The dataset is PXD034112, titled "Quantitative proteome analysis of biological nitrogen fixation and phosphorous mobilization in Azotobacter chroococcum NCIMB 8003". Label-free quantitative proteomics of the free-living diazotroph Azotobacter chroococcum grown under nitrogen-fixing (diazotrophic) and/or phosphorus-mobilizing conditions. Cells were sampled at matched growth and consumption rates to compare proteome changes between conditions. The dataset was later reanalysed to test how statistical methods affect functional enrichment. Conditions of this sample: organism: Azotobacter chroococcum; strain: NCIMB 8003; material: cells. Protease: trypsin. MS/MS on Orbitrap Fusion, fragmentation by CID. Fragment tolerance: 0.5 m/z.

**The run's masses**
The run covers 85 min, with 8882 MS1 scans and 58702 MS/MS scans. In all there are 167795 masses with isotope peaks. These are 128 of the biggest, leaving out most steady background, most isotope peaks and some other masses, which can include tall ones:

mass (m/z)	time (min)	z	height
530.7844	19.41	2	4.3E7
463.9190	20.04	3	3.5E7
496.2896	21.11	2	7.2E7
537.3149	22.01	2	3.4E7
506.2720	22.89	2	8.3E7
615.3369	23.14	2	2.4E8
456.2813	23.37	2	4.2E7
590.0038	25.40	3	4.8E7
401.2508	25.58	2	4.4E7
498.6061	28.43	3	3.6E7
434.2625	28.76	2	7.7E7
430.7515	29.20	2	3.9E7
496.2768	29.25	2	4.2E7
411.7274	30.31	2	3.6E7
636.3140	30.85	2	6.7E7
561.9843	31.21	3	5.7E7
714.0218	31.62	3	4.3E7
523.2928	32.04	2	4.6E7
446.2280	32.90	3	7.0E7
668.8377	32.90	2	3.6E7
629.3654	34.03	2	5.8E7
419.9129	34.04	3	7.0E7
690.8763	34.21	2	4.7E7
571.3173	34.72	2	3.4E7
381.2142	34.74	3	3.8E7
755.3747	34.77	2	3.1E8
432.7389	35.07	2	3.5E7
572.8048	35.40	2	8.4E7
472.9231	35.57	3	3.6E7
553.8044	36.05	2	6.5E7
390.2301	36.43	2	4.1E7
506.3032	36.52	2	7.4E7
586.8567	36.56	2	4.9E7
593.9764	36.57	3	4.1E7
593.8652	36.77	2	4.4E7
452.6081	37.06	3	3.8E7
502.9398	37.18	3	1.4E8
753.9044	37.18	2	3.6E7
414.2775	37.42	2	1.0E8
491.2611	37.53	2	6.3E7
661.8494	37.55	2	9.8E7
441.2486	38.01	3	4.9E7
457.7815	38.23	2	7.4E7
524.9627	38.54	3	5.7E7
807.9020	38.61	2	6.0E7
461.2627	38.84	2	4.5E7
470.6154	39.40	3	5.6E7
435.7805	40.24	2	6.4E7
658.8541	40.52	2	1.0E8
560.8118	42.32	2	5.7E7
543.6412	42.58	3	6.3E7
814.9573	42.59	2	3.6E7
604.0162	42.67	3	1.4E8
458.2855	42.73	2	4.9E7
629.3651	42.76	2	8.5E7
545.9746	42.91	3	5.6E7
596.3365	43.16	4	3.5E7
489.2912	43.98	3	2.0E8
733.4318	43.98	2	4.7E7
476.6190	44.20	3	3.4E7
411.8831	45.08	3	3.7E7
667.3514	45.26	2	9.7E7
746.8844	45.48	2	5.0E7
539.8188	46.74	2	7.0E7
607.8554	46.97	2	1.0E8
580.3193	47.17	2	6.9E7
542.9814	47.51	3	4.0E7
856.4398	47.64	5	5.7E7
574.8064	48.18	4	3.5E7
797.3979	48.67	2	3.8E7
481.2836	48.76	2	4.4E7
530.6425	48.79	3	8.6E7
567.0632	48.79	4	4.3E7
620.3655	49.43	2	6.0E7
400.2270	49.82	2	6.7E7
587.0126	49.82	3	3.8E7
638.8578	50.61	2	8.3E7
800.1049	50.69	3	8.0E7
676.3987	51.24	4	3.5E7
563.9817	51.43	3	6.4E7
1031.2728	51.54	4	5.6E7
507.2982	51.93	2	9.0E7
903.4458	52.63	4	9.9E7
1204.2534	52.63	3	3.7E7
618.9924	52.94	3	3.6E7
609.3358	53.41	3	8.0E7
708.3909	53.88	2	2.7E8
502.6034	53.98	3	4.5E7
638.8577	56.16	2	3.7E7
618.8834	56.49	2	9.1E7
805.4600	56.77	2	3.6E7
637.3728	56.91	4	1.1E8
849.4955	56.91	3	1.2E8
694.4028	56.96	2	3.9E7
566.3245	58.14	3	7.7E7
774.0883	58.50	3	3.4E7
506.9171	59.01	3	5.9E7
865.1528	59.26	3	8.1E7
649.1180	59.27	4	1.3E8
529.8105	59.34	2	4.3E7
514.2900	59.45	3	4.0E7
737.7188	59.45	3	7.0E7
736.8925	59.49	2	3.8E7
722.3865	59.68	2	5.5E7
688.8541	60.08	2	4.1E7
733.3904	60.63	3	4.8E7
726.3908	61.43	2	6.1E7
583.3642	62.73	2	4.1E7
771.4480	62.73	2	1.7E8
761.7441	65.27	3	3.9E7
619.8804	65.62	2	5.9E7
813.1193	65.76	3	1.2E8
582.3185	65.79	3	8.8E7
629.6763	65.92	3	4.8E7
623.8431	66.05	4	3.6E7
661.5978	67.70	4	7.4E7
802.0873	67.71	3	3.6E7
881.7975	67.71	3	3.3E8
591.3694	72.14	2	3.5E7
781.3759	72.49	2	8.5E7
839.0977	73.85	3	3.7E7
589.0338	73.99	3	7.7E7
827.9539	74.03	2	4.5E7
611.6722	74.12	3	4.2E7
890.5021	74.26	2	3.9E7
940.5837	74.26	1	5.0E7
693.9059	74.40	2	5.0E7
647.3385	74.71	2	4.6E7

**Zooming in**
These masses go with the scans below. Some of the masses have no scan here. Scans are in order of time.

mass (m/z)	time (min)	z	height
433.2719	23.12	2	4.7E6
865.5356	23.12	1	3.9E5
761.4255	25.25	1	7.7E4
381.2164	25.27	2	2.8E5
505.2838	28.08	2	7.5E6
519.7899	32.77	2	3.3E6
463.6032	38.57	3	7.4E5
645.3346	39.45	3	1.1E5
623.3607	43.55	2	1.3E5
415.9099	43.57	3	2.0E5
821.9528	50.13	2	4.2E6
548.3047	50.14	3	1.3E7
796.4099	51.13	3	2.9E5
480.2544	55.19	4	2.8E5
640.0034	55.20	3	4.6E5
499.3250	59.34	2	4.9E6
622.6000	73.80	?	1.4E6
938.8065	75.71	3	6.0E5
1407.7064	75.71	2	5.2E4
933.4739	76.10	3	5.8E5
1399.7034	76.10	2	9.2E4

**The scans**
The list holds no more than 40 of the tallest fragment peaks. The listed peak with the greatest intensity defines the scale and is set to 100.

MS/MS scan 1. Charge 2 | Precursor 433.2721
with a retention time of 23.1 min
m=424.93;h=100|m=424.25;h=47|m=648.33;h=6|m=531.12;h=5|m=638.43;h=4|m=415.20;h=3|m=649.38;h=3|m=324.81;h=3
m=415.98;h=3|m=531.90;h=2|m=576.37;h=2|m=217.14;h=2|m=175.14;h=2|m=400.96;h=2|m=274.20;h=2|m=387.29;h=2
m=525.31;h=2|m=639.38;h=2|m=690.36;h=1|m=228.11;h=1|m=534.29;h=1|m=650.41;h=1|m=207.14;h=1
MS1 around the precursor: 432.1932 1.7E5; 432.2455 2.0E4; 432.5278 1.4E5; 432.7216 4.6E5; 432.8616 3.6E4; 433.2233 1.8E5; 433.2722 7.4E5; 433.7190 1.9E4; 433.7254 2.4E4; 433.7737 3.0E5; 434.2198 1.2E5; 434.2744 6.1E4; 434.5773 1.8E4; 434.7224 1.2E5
Interpreted peaks:
424.25,precursor-H2O 2+
648.33,b6
638.43,y6
649.38,b6 13C
324.81,b6 2+
639.38,y6 13C
ID: QVIGHLAK - 0.85; anything else - 0.15

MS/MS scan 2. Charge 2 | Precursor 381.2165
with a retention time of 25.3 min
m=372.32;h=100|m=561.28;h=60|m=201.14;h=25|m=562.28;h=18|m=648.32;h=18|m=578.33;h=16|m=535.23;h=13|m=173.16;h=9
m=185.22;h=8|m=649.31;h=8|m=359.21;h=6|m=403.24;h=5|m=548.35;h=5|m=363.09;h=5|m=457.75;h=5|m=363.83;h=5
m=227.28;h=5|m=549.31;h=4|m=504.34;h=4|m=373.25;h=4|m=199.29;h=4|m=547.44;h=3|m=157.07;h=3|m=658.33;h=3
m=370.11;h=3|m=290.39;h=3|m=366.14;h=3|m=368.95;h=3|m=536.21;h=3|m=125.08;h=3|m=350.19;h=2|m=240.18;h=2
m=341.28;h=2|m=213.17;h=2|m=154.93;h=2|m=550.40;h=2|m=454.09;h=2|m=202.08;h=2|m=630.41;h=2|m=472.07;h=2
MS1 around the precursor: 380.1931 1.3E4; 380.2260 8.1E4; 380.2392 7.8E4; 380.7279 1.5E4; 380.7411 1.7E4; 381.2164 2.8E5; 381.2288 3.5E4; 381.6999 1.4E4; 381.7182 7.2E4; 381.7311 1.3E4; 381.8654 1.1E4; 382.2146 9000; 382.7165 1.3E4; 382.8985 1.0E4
Interpreted peaks:
372.32,precursor-H2O 2+
561.28,y5
201.14,b2
562.28,y5 13C
648.32,y6
173.16,a2
649.31,y6 13C
359.21,b4
403.24,y3
504.34,y4
157.07,y1-H2O
240.18,b3-H2O
341.28,b4-H2O
ID: LSGTLDR - 0.99

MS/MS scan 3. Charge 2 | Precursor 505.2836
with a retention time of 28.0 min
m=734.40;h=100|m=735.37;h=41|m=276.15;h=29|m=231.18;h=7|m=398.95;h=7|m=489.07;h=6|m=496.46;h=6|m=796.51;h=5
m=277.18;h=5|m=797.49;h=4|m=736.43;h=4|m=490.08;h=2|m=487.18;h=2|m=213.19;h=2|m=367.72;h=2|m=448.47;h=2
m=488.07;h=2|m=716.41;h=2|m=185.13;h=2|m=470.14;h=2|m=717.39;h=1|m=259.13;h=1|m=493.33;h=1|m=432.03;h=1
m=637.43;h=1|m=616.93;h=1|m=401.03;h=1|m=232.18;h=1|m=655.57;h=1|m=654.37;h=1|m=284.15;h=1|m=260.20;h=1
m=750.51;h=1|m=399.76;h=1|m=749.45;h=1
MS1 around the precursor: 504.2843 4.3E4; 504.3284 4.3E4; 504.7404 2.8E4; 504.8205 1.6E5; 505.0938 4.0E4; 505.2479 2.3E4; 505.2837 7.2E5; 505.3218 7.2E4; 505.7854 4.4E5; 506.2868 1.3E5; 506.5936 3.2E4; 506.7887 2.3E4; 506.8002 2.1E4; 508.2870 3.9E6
Interpreted peaks:
734.40,y7
735.37,y7 13C
276.15,b2
496.46,precursor-H2O 2+
ID: FKPTANGFK - 0.75; anything else - 0.25

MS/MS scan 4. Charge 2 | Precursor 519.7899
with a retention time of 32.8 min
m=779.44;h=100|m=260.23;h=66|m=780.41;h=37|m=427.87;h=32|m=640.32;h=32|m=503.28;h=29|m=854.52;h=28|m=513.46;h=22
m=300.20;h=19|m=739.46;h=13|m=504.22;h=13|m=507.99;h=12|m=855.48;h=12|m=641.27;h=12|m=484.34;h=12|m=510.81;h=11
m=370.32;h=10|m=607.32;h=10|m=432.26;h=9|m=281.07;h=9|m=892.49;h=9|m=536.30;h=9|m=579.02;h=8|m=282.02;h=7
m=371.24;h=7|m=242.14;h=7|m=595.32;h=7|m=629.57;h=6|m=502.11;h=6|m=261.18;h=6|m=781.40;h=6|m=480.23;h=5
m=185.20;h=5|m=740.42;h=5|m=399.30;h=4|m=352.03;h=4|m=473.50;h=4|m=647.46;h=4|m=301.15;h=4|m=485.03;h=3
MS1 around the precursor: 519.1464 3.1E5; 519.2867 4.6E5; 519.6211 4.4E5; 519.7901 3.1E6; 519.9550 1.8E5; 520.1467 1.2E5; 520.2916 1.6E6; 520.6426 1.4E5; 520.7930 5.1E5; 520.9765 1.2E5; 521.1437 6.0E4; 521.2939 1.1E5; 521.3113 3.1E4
Interpreted peaks:
779.44,b8
260.23,y2
780.41,b8 13C
427.87,y8 2+
640.32,y6
503.28,y5
854.52,y8
300.20,b3
739.46,y7
504.22,y5 13C
855.48,y8 13C
641.27,y6 13C
484.34,y9 2+
510.81,precursor-H2O 2+
370.32,y7 2+
607.32,b6
432.26,y4
892.49,b9
536.30,b5
242.14,y2-H2O
185.20,b2
740.42,y7 13C
399.30,b4
ID: ALDVHAGDLK - 0.99

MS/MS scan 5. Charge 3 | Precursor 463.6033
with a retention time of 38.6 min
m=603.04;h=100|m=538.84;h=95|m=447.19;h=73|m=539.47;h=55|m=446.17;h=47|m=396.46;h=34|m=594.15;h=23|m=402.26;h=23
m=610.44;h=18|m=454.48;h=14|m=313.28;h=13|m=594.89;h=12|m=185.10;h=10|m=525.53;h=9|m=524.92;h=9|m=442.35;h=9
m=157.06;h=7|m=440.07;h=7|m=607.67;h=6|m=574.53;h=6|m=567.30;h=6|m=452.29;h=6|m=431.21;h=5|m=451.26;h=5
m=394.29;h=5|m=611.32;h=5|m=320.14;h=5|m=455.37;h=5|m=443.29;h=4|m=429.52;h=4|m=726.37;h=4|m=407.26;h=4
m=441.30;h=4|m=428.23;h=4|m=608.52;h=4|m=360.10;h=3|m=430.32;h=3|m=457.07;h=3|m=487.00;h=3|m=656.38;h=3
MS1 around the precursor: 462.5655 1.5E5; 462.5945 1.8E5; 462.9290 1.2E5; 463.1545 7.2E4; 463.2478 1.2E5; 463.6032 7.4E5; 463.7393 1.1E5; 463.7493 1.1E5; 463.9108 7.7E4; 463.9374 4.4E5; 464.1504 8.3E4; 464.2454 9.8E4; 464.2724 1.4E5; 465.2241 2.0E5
Interpreted peaks:
603.04,y11 2+
538.84,y10 2+
539.47,b11 2+
402.26,y11 3+
313.28,b3
185.10,b2
ID: ALQPLNAQLAGHR - 0.50; anything else - 0.50

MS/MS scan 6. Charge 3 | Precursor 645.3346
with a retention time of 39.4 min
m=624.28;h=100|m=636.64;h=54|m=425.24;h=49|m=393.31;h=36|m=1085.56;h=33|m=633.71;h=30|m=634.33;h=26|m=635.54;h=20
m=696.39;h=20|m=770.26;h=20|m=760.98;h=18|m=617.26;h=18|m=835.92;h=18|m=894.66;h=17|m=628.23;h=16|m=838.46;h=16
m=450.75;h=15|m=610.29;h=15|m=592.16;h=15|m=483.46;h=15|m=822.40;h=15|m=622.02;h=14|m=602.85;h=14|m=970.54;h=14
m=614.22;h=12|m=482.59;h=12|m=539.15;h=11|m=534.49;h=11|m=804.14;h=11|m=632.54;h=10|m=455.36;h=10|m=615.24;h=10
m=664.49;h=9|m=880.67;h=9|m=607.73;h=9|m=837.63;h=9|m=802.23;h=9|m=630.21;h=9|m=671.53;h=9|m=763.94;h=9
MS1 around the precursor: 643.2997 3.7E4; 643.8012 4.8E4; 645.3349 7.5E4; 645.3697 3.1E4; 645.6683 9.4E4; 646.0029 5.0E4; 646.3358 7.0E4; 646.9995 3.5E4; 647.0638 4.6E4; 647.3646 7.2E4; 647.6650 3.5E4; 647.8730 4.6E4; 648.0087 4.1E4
Interpreted peaks:
425.24,y8 2+
1085.56,b11
696.39,y13 2+
760.98,y14 2+
617.26,b12 2+
894.66,b18 2+ or y17-H2O 2+
602.85,y17 3+
970.54,b10
534.49,b11-H2O 2+
632.54,y12 2+
802.23,b16 2+
671.53,b7
ID: AGGDIEKAIDDM[Oxidation]RASGAIK - 0.99

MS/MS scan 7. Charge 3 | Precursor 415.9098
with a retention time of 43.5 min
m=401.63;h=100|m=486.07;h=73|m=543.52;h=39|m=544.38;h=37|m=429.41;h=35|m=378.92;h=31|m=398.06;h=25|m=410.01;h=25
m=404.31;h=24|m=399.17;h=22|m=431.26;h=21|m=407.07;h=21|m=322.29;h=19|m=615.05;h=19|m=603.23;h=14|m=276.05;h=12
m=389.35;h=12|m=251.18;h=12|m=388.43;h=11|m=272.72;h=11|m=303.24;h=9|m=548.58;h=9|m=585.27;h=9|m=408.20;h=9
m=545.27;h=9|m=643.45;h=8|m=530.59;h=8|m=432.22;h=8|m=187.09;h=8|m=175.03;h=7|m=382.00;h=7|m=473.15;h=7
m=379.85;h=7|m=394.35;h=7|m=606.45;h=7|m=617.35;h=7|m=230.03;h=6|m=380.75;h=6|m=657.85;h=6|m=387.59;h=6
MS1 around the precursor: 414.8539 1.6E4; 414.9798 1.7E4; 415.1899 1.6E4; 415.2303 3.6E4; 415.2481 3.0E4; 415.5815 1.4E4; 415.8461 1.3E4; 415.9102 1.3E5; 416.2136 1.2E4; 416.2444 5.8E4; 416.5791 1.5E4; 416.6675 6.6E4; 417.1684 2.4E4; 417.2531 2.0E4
Interpreted peaks:
486.07,y8 2+
543.52,y9 2+
544.38,y4
429.41,y7 2+
378.92,y6 2+
410.01,precursor-H2O 3+
431.26,y3
322.29,y5 2+
603.23,b5
276.05,b2
272.72,y4 2+
303.24,y2
585.27,b5-H2O
545.27,y4 13C
643.45,y5
432.22,y3 13C
ID: C[Carbamidomethyl]DLTLVIQRK - 0.99

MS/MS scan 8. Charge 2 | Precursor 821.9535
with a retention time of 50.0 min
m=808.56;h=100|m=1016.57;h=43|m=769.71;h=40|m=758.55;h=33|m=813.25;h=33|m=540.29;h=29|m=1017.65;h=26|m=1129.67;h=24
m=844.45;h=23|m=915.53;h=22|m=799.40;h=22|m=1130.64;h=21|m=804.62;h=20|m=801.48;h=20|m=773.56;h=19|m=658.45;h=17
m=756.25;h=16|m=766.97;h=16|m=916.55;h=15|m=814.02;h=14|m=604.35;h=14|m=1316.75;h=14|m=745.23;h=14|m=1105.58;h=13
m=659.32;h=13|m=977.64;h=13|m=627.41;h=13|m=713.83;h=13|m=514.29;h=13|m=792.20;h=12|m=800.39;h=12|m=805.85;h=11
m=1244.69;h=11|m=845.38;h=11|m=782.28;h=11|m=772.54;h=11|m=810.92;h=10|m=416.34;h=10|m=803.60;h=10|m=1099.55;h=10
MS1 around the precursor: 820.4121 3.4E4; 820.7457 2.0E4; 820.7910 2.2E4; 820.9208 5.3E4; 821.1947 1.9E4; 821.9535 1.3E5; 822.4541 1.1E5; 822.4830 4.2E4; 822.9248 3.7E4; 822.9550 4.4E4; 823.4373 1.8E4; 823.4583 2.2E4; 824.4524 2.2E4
Interpreted peaks:
1016.57,y10
813.25,precursor-H2O 2+
1017.65,y10 13C
1129.67,y11
844.45,y8
915.53,y9
799.40,b8
1130.64,y11 13C
773.56,y7
658.45,y6
916.55,y9 13C
627.41,b6
514.29,b5
800.39,b8 13C
1244.69,y12
845.38,y8 13C
416.34,y4
ID: AKQADLTAADLEAAVR - 0.99

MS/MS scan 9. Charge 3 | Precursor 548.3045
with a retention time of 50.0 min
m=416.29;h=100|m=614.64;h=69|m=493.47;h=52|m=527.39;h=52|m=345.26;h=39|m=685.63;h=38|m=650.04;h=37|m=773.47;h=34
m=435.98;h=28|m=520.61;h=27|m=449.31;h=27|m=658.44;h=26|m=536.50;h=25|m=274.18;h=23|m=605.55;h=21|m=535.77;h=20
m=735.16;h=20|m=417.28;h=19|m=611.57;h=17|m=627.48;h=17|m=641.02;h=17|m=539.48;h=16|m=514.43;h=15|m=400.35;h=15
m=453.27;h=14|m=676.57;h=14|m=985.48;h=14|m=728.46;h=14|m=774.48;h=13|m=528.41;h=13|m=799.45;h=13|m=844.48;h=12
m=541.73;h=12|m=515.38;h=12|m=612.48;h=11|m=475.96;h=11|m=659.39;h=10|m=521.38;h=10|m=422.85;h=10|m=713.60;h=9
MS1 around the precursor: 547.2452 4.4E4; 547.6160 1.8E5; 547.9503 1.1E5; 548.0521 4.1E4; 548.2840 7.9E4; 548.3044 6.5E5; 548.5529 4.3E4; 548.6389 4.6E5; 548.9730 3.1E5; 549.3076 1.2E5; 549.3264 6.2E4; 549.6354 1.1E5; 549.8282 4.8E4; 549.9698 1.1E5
Same neutral mass as scan 8, in a different charge state and at about the same time. Recurring here: that scan's b5, b6, b8, y4, y6, y7 and y8.
Interpreted peaks:
416.29,y4
614.64,b12 2+
493.47,b10 2+
527.39,y5-H2O
345.26,y3
685.63,b14 2+
650.04,b13 2+
773.47,y7
435.98,b9 2+
449.31,y9-H2O 2+
658.44,y6
274.18,y2
605.55,b12-H2O 2+
735.16,b15 2+
417.28,y4 13C
627.48,b6
641.02,b13-H2O 2+
514.43,b5
400.35,b8 2+
676.57,b14-H2O 2+
985.48,b10
728.46,b7
774.48,y7 13C
528.41,y5-H2O 13C
799.45,b8
844.48,y8
659.39,y6 13C
422.85,y8 2+
713.60,y14-H2O 2+
ID: AKQADLTAADLEAAVR - 0.99

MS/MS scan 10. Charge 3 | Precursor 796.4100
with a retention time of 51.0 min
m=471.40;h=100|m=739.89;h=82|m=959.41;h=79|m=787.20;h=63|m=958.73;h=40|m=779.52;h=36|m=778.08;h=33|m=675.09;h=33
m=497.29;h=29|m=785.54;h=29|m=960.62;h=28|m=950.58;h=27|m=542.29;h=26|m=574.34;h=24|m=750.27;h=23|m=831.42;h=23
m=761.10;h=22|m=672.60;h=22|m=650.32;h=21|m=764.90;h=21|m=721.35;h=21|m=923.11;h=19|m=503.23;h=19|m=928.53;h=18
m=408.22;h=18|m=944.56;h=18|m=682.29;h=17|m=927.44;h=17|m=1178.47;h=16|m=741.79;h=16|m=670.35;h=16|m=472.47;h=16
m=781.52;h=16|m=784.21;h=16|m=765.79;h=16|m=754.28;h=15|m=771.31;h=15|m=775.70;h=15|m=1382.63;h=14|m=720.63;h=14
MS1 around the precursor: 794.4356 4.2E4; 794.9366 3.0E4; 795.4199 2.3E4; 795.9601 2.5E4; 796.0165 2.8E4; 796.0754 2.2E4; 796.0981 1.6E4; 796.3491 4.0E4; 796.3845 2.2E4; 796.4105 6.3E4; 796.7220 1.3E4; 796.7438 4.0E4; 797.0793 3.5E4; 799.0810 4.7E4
Interpreted peaks:
471.40,y4
959.41,b18 2+
779.52,b7-H2O
542.29,y5
944.56,b8
927.44,y9
670.35,y6
472.47,y4 13C
781.52,y7-H2O
720.63,y20 3+
ID: DLPVRESFEATSQGAEQAPQVK - 0.60; anything else - 0.40

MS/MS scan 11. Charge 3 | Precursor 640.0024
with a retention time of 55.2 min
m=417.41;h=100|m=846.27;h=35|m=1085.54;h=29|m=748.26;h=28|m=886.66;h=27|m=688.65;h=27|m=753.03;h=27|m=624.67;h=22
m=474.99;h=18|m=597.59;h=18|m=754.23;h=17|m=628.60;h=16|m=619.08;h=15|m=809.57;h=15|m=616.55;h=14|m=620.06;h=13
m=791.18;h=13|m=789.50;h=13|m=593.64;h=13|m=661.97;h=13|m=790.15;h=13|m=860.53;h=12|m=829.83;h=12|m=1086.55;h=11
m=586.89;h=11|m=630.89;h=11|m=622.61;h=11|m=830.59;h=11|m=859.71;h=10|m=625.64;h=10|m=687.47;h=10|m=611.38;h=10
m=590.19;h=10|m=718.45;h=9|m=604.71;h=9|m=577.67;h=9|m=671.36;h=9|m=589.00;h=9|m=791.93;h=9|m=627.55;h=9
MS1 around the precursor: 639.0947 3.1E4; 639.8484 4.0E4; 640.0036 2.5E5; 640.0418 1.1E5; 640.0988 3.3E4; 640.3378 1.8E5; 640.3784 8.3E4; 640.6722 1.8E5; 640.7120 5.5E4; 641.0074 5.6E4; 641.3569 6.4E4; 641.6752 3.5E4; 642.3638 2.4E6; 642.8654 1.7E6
Compared with scan 6, this peptide measures about 16.00 Da lighter. The peaks in common include that scan's b7 and b11. Moved by the same mass, divided by the ion's charge: that scan's y8 2+ to 417.41, y12 2+ to 624.67, y13 2+ to 688.65, y14 2+ to 753.03, y17 3+ to 597.59.
Interpreted peaks:
417.41,y8 2+
1085.54,b11
886.66,b18 2+ or y17-H2O 2+
688.65,y13 2+
753.03,y14 2+
624.67,y12 2+
474.99,y9 2+
597.59,y17 3+
809.57,y15 2+
829.83,b17 2+
1086.55,b11 13C
671.36,b7
589.00,y11 2+
ID: AGGDIEKAIDDMRASGAIK - 0.99

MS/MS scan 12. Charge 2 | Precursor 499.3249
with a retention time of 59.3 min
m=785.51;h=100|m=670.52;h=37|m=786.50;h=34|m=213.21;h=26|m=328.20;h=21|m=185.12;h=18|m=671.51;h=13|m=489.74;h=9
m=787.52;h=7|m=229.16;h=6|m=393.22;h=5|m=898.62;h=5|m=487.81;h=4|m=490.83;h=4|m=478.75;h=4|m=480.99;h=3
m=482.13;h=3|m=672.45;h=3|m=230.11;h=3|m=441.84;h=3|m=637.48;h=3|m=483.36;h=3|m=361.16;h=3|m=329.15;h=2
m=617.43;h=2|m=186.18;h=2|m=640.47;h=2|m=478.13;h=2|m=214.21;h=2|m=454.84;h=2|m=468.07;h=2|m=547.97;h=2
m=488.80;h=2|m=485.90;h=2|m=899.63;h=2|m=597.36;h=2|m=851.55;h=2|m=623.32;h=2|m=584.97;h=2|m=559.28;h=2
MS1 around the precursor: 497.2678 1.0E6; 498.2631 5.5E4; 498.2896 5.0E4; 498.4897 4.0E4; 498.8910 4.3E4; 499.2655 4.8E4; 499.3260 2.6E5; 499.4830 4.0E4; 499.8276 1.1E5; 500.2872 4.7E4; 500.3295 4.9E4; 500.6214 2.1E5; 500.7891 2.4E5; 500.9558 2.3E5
Interpreted peaks:
785.51,y7
670.52,y6
786.50,y7 13C
213.21,b2
328.20,b3
185.12,a2
671.51,y6 13C
393.22,y7 2+
898.62,y8
637.48,b6
361.16,y3
899.63,y8 13C
851.55,b8
ID: VLDPLVLTK - 0.99

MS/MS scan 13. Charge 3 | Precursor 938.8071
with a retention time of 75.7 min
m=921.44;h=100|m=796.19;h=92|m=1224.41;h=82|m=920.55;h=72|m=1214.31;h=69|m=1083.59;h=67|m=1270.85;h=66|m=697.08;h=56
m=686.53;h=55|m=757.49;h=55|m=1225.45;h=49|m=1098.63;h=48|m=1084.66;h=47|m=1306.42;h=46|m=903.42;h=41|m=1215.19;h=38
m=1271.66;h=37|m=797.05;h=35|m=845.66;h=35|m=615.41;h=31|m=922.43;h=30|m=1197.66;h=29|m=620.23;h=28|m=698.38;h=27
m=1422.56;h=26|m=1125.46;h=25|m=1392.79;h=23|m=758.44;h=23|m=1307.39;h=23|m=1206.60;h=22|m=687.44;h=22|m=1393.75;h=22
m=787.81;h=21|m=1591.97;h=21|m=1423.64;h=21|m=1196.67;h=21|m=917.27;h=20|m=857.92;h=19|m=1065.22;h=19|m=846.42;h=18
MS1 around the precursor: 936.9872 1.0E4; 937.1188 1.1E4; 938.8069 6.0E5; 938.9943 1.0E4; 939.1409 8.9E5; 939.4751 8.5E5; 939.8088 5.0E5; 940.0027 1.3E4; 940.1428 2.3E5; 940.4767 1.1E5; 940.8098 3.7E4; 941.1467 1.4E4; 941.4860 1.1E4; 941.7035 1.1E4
Interpreted peaks:
921.44,b9
796.19,y15 2+
1224.41,b12
920.55,y9
1214.31,b23 2+
1083.59,y10
1270.85,b24 2+
697.08,y13 2+
686.53,y7
757.49,y8
1225.45,b12 13C
1084.66,y10 13C
1306.42,b25 2+
903.42,b9-H2O
845.66,y16 2+
615.41,y6
922.43,b9 13C
620.23,b6
1422.56,b14
1125.46,b11
1392.79,y13
758.44,y8 13C
1206.60,b12-H2O
687.44,y7 13C
1393.75,y13 13C
1423.64,b14 13C
1196.67,y11
1065.22,b20 2+
ID: DSGC[Carbamidomethyl]TVSDVGM[Oxidation]VPTPVLYYAANILAGK - 0.99

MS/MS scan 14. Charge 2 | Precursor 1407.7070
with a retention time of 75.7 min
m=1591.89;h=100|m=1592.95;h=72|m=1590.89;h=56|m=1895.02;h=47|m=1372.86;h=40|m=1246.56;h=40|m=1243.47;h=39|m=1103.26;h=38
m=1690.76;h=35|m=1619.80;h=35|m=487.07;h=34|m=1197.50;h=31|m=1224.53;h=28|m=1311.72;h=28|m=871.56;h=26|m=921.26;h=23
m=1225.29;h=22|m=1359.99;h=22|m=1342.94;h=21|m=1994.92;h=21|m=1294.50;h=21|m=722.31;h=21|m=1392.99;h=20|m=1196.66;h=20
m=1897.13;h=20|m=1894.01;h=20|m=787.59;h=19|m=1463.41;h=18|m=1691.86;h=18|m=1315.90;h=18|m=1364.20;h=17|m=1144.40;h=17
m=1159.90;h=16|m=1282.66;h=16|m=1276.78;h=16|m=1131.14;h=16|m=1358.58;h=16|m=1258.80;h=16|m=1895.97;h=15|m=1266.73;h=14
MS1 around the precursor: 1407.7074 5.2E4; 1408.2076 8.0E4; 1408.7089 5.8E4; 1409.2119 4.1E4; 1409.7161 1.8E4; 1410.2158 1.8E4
Same neutral mass as scan 13, in a different charge state and at about the same time. The peaks in common include scan 13's b9, b12, y11 and y13.
Interpreted peaks:
1590.89,y15
1895.02,b18
1224.53,b12
921.26,b9
1392.99,y13
1196.66,y11
1894.01,y18
1895.97,b18 13C
ID: DSGC[Carbamidomethyl]TVSDVGM[Oxidation]VPTPVLYYAANILAGK - 0.60; anything else - 0.40

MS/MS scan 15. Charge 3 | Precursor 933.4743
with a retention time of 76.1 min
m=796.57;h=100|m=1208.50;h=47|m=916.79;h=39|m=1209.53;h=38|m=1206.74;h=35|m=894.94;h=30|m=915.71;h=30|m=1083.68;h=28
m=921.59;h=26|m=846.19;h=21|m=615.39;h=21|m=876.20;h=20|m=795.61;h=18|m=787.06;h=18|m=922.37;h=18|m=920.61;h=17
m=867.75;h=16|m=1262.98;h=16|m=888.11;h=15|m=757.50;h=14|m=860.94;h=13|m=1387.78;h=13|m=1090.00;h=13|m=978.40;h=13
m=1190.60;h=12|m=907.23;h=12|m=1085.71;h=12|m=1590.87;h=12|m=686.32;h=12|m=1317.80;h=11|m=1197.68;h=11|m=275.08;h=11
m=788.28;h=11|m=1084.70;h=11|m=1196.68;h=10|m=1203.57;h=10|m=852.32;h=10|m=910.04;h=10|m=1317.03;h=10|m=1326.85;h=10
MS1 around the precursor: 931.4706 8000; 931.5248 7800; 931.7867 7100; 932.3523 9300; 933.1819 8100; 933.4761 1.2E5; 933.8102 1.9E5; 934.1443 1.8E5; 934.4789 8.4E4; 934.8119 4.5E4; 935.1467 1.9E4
Against scan 13, this peptide measures about 16.00 Da lighter. The peaks in common include that scan's y6, y7, y8, y9, y10 and y11. Shifted by that mass, divided by the ion's charge: scan 13's b12 to 1208.50, b24 2+ to 1262.98.
Interpreted peaks:
1208.50,b12
1209.53,b12 13C
1083.68,y10
615.39,y6
787.06,y15-H2O 2+
920.61,y9
1262.98,b24 2+
757.50,y8
1090.00,y21 2+
978.40,b10
1190.60,b12-H2O or y23 2+
1590.87,y15
686.32,y7
1317.80,b26-H2O 2+
275.08,y3
1084.70,y10 13C
1196.68,y11
1326.85,b26 2+
ID: DSGC[Carbamidomethyl]TVSDVGMVPTPVLYYAANILAGK - 0.90

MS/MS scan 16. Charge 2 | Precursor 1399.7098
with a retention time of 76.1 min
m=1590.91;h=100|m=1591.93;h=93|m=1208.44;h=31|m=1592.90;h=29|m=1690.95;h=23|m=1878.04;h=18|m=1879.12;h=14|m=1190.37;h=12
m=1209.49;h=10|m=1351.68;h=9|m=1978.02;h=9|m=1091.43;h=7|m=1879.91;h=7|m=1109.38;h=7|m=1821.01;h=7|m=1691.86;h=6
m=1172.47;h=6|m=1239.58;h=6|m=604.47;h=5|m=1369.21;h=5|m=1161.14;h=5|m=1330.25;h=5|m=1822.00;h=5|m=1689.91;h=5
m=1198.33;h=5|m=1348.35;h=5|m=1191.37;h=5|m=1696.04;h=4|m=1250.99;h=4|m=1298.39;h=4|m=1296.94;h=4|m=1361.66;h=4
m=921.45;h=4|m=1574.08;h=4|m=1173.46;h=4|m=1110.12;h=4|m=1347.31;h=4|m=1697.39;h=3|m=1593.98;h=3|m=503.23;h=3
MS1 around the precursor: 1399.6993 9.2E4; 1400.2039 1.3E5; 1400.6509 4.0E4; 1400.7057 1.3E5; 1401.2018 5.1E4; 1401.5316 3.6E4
Compared with scan 13, the neutral mass is about 15.99 Da lighter. Recurring here: scan 13's b9. Moved by the same mass: that scan's b11 to 1109.38, b12 to 1208.44.
Interpreted peaks:
1590.91,y15
1591.93,y15 13C
1208.44,b12
1878.04,y18
1879.12,y18 13C
1190.37,y23 2+ or b12-H2O
1209.49,b12 13C
1091.43,b11-H2O
1109.38,b11
1821.01,y17
1822.00,y17 13C
1689.91,y16
921.45,b9
503.23,b5-H2O
ID: DSGC[Carbamidomethyl]TVSDVGMVPTPVLYYAANILAGK - 0.90

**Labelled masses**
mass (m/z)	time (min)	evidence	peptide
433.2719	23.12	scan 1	QVIGHLAK
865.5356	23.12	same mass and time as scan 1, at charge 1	QVIGHLAK
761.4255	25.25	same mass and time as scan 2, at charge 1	LSGTLDR
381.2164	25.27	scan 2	LSGTLDR
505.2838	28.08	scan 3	FKPTANGFK (uncertain)
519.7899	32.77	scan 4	ALDVHAGDLK
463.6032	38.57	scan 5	ALQPLNAQLAGHR (uncertain)
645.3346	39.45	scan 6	AGGDIEKAIDDM[Oxidation]RASGAIK
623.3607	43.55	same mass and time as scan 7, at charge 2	C[Carbamidomethyl]DLTLVIQRK
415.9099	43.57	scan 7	C[Carbamidomethyl]DLTLVIQRK
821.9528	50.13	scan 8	AKQADLTAADLEAAVR
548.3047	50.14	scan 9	AKQADLTAADLEAAVR
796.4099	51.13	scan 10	DLPVRESFEATSQGAEQAPQVK (uncertain)
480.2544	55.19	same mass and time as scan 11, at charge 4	AGGDIEKAIDDMRASGAIK
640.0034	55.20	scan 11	AGGDIEKAIDDMRASGAIK
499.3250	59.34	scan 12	VLDPLVLTK
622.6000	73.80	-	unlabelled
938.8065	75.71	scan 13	DSGC[Carbamidomethyl]TVSDVGM[Oxidation]VPTPVLYYAANILAGK
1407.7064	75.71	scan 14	DSGC[Carbamidomethyl]TVSDVGM[Oxidation]VPTPVLYYAANILAGK (uncertain)
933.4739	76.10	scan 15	DSGC[Carbamidomethyl]TVSDVGMVPTPVLYYAANILAGK
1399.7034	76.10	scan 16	DSGC[Carbamidomethyl]TVSDVGMVPTPVLYYAANILAGK